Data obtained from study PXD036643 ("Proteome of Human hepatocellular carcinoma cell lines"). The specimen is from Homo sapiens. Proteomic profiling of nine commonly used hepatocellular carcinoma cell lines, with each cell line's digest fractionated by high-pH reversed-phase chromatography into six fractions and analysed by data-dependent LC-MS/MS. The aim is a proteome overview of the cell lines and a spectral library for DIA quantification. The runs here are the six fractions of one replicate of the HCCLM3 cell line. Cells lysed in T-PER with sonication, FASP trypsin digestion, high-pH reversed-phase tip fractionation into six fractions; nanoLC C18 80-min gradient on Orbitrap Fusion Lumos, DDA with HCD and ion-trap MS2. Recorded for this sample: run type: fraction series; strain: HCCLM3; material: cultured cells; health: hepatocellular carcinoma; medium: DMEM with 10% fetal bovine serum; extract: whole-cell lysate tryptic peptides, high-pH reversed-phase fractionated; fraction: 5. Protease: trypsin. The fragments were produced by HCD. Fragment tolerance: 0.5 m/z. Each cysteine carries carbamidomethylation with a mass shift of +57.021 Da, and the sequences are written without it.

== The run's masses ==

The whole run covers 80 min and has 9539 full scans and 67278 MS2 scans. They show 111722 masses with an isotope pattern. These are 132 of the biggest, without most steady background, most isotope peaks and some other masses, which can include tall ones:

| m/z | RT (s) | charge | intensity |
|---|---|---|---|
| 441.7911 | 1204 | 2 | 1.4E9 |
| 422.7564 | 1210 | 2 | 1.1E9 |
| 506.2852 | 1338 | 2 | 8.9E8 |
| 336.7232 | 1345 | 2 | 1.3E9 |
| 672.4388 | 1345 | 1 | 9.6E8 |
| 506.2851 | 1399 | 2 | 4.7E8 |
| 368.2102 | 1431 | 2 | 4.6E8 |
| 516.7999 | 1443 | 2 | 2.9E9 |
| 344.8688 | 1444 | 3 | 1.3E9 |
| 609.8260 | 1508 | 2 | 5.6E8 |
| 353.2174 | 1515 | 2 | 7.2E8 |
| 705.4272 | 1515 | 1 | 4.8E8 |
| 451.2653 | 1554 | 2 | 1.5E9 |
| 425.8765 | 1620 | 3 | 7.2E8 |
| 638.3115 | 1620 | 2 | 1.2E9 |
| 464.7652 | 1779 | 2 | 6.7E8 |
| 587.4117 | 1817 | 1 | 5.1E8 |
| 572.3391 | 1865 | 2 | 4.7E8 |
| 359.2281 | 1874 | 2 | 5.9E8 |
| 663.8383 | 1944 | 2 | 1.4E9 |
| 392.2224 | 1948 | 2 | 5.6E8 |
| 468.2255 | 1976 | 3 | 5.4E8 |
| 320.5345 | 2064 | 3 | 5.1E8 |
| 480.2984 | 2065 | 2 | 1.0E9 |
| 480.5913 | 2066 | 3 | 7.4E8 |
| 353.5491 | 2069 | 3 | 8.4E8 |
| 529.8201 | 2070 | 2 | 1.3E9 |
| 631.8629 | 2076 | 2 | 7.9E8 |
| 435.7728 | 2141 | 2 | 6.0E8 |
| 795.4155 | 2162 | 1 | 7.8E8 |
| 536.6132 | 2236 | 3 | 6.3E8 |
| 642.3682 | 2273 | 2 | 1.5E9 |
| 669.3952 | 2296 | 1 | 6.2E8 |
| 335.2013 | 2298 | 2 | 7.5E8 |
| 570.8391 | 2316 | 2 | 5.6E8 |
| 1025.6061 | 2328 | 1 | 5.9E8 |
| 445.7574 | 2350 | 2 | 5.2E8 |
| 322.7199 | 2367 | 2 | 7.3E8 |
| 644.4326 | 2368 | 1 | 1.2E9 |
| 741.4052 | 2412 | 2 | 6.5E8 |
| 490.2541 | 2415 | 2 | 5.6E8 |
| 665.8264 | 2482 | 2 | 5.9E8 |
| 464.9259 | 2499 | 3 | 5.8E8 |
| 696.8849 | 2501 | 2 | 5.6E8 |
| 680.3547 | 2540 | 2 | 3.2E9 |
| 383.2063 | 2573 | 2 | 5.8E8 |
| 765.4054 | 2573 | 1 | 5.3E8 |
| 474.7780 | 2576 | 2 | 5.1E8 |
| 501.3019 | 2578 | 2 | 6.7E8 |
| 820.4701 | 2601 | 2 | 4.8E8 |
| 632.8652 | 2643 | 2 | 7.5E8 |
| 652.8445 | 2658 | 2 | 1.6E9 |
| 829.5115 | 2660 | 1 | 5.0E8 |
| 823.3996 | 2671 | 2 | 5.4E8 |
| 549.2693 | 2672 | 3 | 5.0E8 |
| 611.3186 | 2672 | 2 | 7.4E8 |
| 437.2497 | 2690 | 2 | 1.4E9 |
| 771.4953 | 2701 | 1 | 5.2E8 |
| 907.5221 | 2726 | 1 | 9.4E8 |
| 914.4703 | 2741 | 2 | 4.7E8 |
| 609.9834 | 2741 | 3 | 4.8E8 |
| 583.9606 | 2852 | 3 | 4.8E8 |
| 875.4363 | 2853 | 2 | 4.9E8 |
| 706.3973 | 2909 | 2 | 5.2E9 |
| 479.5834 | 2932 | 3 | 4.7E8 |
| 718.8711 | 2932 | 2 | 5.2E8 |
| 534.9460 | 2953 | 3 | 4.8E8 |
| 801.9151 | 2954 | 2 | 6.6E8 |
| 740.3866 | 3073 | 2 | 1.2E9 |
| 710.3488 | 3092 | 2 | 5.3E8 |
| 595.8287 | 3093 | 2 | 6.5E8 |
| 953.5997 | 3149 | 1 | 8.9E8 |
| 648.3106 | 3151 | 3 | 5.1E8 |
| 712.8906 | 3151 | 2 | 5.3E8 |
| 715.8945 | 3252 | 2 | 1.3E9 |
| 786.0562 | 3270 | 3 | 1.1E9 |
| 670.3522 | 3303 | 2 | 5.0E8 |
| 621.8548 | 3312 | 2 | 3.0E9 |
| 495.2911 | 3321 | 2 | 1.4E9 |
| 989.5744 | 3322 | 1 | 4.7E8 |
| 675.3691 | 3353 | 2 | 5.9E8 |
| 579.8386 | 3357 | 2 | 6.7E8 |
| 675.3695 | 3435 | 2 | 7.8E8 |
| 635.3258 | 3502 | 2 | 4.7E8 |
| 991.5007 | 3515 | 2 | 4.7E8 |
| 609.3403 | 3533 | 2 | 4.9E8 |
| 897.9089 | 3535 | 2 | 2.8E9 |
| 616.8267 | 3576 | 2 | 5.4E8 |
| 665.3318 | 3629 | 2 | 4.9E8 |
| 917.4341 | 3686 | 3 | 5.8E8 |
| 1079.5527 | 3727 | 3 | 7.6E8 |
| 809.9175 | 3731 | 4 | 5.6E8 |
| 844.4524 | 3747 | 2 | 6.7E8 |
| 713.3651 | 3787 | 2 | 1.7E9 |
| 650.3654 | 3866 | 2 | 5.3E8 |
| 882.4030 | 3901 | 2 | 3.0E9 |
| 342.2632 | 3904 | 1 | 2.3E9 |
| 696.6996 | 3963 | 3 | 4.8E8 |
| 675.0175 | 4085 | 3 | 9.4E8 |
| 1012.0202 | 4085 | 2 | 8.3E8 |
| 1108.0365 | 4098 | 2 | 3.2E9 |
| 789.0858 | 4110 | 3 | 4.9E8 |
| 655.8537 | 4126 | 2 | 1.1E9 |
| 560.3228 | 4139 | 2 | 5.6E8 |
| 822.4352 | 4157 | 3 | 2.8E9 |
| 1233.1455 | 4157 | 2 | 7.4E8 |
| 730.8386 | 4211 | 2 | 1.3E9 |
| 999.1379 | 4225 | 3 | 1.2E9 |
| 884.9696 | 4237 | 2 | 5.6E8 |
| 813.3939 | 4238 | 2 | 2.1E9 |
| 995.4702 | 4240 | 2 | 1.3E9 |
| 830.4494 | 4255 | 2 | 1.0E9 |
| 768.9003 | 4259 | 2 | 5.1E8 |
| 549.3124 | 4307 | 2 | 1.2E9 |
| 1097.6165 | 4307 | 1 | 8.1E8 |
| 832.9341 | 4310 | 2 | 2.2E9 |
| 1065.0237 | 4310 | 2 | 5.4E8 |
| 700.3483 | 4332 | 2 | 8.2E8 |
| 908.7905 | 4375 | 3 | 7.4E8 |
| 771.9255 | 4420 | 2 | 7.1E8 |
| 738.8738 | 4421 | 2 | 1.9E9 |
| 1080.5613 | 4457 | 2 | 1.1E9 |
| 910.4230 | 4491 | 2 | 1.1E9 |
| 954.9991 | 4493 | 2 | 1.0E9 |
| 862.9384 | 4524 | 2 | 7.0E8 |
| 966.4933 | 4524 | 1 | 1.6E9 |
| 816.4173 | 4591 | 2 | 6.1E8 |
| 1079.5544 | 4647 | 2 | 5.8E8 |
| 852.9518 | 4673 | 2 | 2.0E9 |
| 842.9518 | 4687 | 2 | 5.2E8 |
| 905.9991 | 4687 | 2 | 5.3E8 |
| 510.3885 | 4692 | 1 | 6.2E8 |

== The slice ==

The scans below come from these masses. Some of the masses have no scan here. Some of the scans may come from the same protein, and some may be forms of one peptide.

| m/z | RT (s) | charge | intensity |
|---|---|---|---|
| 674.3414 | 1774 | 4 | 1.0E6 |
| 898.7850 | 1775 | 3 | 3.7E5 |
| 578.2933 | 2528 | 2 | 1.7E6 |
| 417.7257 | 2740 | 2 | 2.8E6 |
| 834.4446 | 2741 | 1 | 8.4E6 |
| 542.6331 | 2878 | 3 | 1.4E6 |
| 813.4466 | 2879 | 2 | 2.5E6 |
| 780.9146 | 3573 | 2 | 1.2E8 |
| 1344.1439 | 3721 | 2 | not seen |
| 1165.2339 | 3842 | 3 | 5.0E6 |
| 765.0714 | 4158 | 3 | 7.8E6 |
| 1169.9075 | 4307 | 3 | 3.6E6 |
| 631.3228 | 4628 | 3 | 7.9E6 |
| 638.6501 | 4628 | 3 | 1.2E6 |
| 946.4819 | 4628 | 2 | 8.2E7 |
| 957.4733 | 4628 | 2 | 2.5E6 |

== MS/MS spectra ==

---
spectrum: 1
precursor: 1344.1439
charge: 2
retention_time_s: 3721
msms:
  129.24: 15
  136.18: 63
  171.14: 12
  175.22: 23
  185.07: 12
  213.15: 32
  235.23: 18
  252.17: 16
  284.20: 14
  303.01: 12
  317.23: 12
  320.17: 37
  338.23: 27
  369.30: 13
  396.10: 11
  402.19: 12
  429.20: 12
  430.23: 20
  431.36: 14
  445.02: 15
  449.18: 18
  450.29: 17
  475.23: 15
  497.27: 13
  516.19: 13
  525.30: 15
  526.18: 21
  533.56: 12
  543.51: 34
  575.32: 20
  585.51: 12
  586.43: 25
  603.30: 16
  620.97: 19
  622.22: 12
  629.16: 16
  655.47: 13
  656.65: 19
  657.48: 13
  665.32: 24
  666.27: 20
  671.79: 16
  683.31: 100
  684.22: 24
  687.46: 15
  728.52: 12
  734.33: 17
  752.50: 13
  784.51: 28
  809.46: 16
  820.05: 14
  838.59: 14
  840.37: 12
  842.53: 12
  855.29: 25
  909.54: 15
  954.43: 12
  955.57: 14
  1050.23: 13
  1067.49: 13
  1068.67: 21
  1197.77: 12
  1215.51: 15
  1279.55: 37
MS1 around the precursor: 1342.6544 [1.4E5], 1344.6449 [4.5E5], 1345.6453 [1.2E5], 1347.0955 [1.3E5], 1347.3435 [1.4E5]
Top hit: SSYLTSPDVGFSSYELVATPHNTSK (confidence 0.90)
From: 7SK snRNA methylphosphate capping enzyme (MEPCE, Q7L2J0)
Fragment ions:
mz,ion
129.24,y1-H2O
136.18,imm. Y
175.22,b2
317.23,y3-H2O
320.17,b3-H2O
338.23,b3
449.18,y4
586.43,y5
665.32,y6-H2O
683.31,y6
684.22,y6 iso1
784.51,y7
838.59,y8-NH3
855.29,y8
954.43,y9
1067.49,y10
1068.67,y20^2

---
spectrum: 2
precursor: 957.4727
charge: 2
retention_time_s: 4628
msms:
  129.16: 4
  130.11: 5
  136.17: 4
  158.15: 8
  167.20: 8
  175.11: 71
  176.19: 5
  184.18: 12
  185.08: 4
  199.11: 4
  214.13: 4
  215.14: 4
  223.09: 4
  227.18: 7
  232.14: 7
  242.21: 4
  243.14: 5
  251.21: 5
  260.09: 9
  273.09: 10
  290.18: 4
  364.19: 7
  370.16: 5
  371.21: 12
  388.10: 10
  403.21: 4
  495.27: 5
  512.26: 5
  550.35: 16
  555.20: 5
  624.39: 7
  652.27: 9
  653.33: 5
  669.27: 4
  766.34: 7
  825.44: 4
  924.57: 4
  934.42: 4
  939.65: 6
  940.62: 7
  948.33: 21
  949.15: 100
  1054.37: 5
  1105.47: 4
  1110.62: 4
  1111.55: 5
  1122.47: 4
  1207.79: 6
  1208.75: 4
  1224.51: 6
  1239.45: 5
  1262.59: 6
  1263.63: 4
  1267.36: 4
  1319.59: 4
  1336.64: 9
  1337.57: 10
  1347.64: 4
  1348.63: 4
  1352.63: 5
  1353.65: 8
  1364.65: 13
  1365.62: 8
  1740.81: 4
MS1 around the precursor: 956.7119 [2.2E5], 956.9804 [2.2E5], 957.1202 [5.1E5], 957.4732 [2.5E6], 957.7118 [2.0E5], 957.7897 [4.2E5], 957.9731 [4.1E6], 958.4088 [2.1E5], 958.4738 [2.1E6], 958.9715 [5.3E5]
Top hit: QMQLENVSVALEFLDR and a sodium ion in place of a proton (+21.982 Da), position not fixed by the fragments (confidence 0.90)
From: Filamin-A (FLNA, P21333) (or a close relative)
Fragment ions:
mz,ion
158.15,y1-NH3
175.11,y1
232.14,a2
242.21,b2-H2O
243.14,b2-NH3
260.09,b2
273.09,y2-NH3
290.18,y2
370.16,b3-H2O
371.21,b3-NH3
388.10,b3
403.21,y3
550.35,y4
624.39,a5
652.27,b5
653.33,b5 iso1
766.34,b6
934.42,b8-H2O
948.33,precursor-H2O^2
1105.47,b10-NH3
1122.47,b10
1262.59,y11
1263.63,y11 iso1
1336.64,a12
1347.64,b12-NH3
1348.63,b12-NH3 iso1
1364.65,b12
1365.62,b12 iso1

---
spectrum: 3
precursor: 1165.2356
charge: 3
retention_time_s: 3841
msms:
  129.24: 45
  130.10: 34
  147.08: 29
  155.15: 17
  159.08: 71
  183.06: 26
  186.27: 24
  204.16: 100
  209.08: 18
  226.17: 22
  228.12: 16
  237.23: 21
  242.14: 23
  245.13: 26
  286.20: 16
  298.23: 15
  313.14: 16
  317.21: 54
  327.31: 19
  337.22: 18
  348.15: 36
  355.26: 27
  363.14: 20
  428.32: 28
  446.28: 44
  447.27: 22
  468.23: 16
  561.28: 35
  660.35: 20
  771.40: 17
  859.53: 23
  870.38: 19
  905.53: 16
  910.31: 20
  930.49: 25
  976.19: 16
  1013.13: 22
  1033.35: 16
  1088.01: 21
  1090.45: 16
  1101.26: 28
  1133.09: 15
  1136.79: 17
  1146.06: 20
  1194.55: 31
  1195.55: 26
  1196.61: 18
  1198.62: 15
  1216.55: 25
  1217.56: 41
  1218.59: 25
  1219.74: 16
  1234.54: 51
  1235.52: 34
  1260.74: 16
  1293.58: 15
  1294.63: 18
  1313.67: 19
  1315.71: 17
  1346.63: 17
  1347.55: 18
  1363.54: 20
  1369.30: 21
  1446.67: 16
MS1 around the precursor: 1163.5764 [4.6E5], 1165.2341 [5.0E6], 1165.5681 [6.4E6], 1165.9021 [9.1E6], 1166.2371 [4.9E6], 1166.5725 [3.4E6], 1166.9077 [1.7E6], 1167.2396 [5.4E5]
Top hit: WSGPLSLQEVDEQPQHPLHVTYAGAAVDELGK with a sodium ion in place of a proton (+21.982 Da) (unlocalised) (confidence 0.90)
From: Phosphatidylethanolamine-binding protein 1 (PEBP1, P30086)
Fragment ions:
mz,ion
147.08,y1
159.08,imm. W
204.16,y2
313.14,b3-H2O
317.21,y3
428.32,b4 or y4-H2O
446.28,y4
561.28,y5
660.35,y6
859.53,y9
930.49,y10
976.19,b17^2
1101.26,b19^2
1194.55,y12
1195.55,y12 iso1
1216.55,b11-H2O
1217.56,b11-NH3
1218.59,b11-NH3 iso1
1234.54,b11
1235.52,b11 iso1
1293.58,y13
1346.63,b24^2 or b12-NH3
1363.54,b12

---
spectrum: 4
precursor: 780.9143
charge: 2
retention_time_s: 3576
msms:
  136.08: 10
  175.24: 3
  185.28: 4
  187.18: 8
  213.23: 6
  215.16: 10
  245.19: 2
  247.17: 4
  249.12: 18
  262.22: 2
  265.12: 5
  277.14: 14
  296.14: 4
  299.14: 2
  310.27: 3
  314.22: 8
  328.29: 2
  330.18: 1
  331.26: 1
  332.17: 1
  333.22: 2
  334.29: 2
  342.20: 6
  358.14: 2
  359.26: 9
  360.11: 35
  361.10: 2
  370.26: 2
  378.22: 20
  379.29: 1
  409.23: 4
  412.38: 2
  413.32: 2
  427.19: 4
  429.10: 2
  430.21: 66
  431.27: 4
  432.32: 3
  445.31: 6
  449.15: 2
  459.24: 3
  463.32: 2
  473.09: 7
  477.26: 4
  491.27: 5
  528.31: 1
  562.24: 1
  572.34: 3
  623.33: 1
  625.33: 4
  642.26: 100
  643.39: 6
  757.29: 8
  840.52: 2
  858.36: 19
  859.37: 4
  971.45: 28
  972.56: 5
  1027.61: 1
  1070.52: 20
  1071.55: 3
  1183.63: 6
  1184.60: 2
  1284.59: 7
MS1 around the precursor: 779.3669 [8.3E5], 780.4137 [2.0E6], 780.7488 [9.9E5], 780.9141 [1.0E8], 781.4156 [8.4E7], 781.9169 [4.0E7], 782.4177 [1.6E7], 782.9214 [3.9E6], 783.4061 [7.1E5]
Top hit: LYTLVLTDPDAPSR (confidence 0.99)
From: Phosphatidylethanolamine-binding protein 1 (PEBP1, P30086)
Fragment ions:
mz,ion
136.08,imm. Y
175.24,y1
249.12,a2
262.22,y2
277.14,b2
342.20,y3-NH3
359.26,y3
360.11,b3-H2O
361.10,b3-H2O iso1
378.22,b3
379.29,b3 iso1
430.21,y4
431.27,y4 iso1
463.32,a4
491.27,b4
572.34,b5-H2O
625.33,y6-NH3
642.26,y6
643.39,y6 iso1
757.29,y7
858.36,y8
859.37,y8 iso1
971.45,y9
972.56,y9 iso1
1070.52,y10
1071.55,y10 iso1
1183.63,y11
1284.59,y12

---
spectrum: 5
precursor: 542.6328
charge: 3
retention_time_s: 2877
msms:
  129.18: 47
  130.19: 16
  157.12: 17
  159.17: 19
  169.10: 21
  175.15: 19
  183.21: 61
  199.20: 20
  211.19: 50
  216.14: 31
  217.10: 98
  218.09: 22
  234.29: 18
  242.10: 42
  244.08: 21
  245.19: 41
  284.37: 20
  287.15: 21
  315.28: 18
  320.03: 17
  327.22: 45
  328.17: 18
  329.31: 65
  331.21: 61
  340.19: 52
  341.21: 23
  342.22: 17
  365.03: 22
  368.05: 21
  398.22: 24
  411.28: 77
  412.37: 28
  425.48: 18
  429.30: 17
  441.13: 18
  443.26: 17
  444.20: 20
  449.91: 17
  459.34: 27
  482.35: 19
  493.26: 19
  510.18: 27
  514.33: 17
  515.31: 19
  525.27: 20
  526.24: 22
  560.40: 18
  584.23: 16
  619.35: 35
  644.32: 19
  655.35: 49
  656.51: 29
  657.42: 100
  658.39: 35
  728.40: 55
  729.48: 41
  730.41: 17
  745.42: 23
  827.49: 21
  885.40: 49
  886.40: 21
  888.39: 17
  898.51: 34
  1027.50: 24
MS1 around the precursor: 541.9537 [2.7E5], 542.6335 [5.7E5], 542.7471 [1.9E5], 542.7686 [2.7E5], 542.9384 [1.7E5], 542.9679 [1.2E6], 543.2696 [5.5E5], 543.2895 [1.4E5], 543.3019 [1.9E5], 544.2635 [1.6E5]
Top hit: GSPFPLEAVAPTKPSK (confidence 0.99)
From: Filamin-A (FLNA, P21333)
Fragment ions:
mz,ion
129.18,y1-H2O
217.10,y2-NH3
234.29,y2
242.10,b3
329.31,y6^2
331.21,y3
449.91,y9^2 or b9^2
459.34,y4
514.33,y10^2
560.40,y5
584.23,b12^2
619.35,y12^2
657.42,y6
658.39,y6 iso1
728.40,y7 or b7
827.49,y8
898.51,y9 or b9
1027.50,y10

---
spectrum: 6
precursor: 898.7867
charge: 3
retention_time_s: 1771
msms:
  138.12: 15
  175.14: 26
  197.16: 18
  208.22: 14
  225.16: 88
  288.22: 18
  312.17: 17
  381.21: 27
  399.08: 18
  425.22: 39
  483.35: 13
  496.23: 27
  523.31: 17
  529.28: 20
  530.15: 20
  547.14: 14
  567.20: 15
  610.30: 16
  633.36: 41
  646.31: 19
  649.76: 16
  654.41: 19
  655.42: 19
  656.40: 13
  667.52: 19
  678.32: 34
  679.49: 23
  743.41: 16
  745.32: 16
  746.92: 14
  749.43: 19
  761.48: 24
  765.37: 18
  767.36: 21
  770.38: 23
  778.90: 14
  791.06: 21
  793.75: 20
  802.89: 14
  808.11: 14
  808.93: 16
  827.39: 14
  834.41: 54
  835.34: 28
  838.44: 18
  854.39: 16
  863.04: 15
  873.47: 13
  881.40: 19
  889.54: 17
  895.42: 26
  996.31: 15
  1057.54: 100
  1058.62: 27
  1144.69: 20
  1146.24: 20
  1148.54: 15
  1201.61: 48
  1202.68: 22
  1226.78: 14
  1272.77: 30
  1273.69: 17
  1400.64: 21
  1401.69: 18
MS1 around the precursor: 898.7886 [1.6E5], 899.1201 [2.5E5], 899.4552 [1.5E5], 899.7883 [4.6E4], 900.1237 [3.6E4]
Top hit: SHSSPASLQLGTGAGAAGSPAQQHAHLR (confidence 0.99)
From: WW domain-containing transcription regulator protein 1 (WWTR1, Q9GZV5)
Fragment ions:
mz,ion
175.14,y1
197.16,a2
225.16,b2
288.22,y2
312.17,b3
381.21,y6^2 or b4-H2O
399.08,b4
425.22,y3
496.23,b5 or y4
529.28,y9^2
567.20,b6
633.36,y5
654.41,b7
667.52,b15-H2O^2
743.41,y6-H2O
749.43,b8-H2O
761.48,y6
765.37,y16^2
767.36,b8
889.54,y7
895.42,b9
1057.54,y9
1058.62,y9 iso1
1144.69,y10
1148.54,b12-H2O or y24^2
1201.61,y11
1202.68,y11 iso1
1226.78,y26-H2O^2
1272.77,y12
1273.69,y12 iso1
1400.64,y14
1401.69,y14 iso1

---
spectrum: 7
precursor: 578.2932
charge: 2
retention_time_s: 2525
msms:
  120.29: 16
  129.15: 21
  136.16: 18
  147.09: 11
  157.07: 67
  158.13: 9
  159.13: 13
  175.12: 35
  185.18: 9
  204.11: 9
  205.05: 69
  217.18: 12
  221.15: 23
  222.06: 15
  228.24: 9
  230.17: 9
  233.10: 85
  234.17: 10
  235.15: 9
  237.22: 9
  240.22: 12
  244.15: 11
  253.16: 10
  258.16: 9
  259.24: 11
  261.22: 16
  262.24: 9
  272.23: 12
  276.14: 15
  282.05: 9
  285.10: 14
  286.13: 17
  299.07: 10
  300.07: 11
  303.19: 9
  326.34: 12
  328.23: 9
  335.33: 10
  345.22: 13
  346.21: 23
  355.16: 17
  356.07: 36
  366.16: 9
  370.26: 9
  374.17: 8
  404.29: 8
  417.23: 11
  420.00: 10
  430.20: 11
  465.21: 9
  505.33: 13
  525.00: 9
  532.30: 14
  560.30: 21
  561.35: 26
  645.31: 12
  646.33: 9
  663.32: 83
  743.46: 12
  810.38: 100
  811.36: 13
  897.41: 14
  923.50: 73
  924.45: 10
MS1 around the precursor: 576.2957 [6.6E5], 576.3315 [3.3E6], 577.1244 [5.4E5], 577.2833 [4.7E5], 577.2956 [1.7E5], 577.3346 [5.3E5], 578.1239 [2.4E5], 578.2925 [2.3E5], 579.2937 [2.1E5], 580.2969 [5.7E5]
Top hit: TMLFSATQTR (confidence 0.99)
From: ATP-dependent RNA helicase DDX18 (DDX18, Q9NVP1)
Fragment ions:
mz,ion
157.07,y1-H2O
175.12,y1
205.05,a2
233.10,b2
258.16,y2-H2O
276.14,y2
328.23,b3-H2O
346.21,b3
404.29,y3
465.21,a4
505.33,y4
645.31,y6-H2O
663.32,y6
810.38,y7
811.36,y7 iso1
923.50,y8
924.45,y8 iso1

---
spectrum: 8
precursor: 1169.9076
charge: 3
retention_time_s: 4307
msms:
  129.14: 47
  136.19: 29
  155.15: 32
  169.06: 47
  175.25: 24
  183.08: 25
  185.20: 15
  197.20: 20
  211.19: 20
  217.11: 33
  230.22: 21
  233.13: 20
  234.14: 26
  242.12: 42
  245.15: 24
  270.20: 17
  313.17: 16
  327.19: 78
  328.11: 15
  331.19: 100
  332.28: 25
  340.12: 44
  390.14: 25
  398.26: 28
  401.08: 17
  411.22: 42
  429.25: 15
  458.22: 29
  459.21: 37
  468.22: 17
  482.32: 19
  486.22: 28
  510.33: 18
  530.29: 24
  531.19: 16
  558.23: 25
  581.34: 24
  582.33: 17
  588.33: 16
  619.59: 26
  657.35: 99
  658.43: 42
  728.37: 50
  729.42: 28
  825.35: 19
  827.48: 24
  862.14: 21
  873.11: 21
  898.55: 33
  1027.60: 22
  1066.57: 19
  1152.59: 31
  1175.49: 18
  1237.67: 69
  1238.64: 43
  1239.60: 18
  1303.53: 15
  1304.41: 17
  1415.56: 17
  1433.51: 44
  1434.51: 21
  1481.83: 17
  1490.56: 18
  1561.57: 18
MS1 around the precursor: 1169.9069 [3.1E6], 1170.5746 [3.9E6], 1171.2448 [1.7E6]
Top hit: EEGPYEVEVTYDGVPVPGSPFPLEAVAPTKPSK and a sodium ion in place of a proton (+21.982 Da), position not fixed by the fragments (confidence 0.40)
From: Filamin-A (FLNA, P21333), if the peptide is right
Fragment ions:
mz,ion
129.14,y1-H2O
217.11,y2-NH3
230.22,y4^2
234.14,y2
313.17,y3-H2O
331.19,y3
459.21,y4
619.59,y12^2
657.35,y6
658.43,y6 iso1
728.37,y7
729.42,y7 iso1
827.48,y8
862.14,y17^2
898.55,y9
1027.60,y10
1175.49,b22-H2O^2
1237.67,y12
1238.64,y12 iso1
1415.56,b12-H2O
1433.51,b12
1434.51,b12 iso1
1481.83,y14
1490.56,b13

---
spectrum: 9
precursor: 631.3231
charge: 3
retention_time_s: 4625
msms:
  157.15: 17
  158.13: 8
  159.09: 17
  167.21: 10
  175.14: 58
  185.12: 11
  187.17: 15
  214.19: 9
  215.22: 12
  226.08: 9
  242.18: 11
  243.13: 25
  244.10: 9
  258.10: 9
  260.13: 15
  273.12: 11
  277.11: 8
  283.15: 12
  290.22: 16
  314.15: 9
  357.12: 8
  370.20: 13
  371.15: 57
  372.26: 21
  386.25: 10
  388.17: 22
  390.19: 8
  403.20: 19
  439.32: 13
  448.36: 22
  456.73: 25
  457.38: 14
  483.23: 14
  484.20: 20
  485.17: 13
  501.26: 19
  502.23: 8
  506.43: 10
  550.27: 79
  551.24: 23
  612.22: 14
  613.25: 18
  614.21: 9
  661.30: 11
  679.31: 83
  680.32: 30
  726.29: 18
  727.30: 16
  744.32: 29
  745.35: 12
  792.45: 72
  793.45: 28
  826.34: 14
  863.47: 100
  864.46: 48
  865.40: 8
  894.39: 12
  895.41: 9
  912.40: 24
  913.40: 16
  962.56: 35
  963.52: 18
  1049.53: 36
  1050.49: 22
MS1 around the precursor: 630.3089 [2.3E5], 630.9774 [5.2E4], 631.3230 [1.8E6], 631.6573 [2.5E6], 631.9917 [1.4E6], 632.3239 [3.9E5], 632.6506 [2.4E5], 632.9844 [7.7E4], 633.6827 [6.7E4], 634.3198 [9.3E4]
Relative to scan 2, the neutral mass is about 21.98 Da lighter. The peaks in common include that scan's b2, b3, y1, y2, y3 and y4. Shifted by that mass: scan 2's b6 to 744.32.
Top hit: QMQLENVSVALEFLDR (confidence 0.99)
From: Filamin-A (FLNA, P21333) (or a close relative)
Fragment ions:
mz,ion
157.15,y1-H2O
175.14,y1
243.13,b2-NH3
260.13,b2
273.12,y2-NH3
290.22,y2
370.20,b3-H2O
371.15,b3-NH3
386.25,y3-NH3
388.17,b3
403.20,y3
456.73,b8-H2O^2
483.23,b4-H2O
484.20,b4-NH3
501.26,b4
502.23,b4 iso1
506.43,b9-H2O^2
550.27,y4
551.24,y4 iso1
613.25,b5-NH3
614.21,b5-NH3 iso1
661.30,y5-H2O
679.31,y5
680.32,y5 iso1
726.29,b6-H2O
744.32,b6
792.45,y6
793.45,y6 iso1
826.34,b7-NH3
863.47,y7
864.46,y7 iso1
912.40,b8-H2O
913.40,b8-H2O iso1
962.56,y8
963.52,y8 iso1
1049.53,y9
1050.49,y9 iso1

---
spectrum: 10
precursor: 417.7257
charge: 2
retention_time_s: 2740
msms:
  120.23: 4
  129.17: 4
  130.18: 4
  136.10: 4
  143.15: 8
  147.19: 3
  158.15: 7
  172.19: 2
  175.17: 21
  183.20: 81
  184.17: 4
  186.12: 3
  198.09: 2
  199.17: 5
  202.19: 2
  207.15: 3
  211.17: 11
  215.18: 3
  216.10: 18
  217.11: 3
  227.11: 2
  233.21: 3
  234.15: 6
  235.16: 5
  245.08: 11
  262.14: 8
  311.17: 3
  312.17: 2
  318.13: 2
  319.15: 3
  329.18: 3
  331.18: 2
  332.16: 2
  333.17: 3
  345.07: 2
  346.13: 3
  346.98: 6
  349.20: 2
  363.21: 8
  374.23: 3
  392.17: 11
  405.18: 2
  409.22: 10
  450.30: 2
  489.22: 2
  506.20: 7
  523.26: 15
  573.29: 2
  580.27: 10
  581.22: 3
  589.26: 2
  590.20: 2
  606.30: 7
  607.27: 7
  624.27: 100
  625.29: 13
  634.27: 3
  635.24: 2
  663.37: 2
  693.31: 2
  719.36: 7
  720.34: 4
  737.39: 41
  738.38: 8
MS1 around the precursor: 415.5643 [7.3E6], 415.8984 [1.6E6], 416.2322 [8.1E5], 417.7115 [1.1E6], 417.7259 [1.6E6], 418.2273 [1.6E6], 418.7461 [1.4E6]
Top hit: PITNFSR (confidence 0.98)
From: Filamin-A (FLNA, P21333) (or a close relative)
Fragment ions:
mz,ion
120.23,imm. F
158.15,y1-NH3
175.17,y1
183.20,a2
211.17,b2
245.08,y2-NH3
262.14,y2
392.17,y3-NH3
506.20,y4-NH3
523.26,y4
573.29,b5
606.30,y5-H2O
607.27,y5-NH3
624.27,y5
625.29,y5 iso1
719.36,y6-H2O
737.39,y6
738.38,y6 iso1

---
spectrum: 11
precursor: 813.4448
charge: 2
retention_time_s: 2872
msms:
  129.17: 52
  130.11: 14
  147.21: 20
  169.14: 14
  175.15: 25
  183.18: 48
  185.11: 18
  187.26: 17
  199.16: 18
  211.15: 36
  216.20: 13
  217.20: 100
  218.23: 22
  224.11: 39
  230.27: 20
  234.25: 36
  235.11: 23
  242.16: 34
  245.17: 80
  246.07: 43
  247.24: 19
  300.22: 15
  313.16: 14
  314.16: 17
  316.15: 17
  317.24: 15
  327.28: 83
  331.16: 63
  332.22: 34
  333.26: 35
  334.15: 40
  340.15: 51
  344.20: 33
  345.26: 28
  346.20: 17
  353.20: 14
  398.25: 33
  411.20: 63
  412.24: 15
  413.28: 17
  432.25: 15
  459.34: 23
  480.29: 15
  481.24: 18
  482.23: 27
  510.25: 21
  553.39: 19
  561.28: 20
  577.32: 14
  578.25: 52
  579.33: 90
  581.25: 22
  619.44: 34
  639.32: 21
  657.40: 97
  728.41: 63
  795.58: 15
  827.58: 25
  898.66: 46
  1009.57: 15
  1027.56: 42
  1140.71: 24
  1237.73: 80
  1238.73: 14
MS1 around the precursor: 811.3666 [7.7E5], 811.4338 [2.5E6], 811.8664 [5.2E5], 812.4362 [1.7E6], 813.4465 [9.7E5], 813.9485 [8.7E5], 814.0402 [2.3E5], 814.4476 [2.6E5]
Same neutral mass as scan 5, at another charge and at about the same time. Recurring here: that scan's b3, y2, y3, y4, y6, y8, y10 and y12^2.
Top hit: GSPFPLEAVAPTKPSK (confidence 0.99)
From: Filamin-A (FLNA, P21333)
Fragment ions:
mz,ion
129.17,y1-H2O
147.21,y1
216.20,y2-H2O
217.20,y2-NH3
224.11,b3-H2O
234.25,y2
242.16,b3
313.16,y3-H2O
314.16,y3-NH3
331.16,y3
459.34,y4
581.25,b6-H2O
619.44,y12^2
657.40,y6
728.41,b7 or y7
827.58,y8
898.66,y9
1009.57,y10-H2O
1027.56,y10
1140.71,y11
1237.73,y12
1238.73,y12 iso1

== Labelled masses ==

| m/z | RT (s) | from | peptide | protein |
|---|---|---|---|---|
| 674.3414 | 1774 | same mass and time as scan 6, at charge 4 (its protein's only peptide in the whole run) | SHSSPASLQLGTGAGAAGSPAQQHAHLR | WWTR1 (rests on one peptide) |
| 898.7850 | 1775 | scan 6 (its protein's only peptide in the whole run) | SHSSPASLQLGTGAGAAGSPAQQHAHLR | WWTR1 (rests on one peptide) |
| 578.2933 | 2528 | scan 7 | TMLFSATQTR | DDX18 |
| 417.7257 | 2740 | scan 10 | PITNFSR | FLNA (or a close relative) |
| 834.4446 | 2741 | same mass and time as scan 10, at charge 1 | PITNFSR | FLNA (or a close relative) |
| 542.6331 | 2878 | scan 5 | GSPFPLEAVAPTKPSK | FLNA |
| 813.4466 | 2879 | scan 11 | GSPFPLEAVAPTKPSK | FLNA |
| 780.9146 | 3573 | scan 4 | LYTLVLTDPDAPSR | PEBP1 |
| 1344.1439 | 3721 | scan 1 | SSYLTSPDVGFSSYELVATPHNTSK | MEPCE |
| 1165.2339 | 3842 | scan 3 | WSGPLSLQEVDEQPQHPLHVTYAGAAVDELGK and a sodium ion in place of a proton (+21.982 Da), position not fixed by the fragments | PEBP1 |
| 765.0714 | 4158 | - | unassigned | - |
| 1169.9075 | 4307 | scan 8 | EEGPYEVEVTYDGVPVPGSPFPLEAVAPTKPSK plus a sodium ion in place of a proton (+21.982 Da), site not determined (only a guess) | FLNA, if the peptide is right |
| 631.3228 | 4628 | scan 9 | QMQLENVSVALEFLDR | FLNA (or a close relative) |
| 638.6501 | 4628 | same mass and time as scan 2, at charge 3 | QMQLENVSVALEFLDR with a sodium ion in place of a proton (+21.982 Da) (unlocalised) | FLNA (or a close relative) |
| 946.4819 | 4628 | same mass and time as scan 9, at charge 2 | QMQLENVSVALEFLDR | FLNA (or a close relative) |
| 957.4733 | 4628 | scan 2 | QMQLENVSVALEFLDR + a sodium ion in place of a proton (+21.982 Da) (site open) | FLNA (or a close relative) |

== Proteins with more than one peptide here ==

- Scans 2, 5, 9, 10 and 11: 3 peptides of Filamin-A (FLNA, P21333). These scans cover residues 101-116, 184-190 and 1054-1069 of its 2647 residues. 2 of the peptides could also come from a close relative. Scan 8 may belong here too.
- Scans 3 and 4: 2 peptides of Phosphatidylethanolamine-binding protein 1 (PEBP1, P30086). These scans cover residues 8-39 and 63-76 of its 187 residues.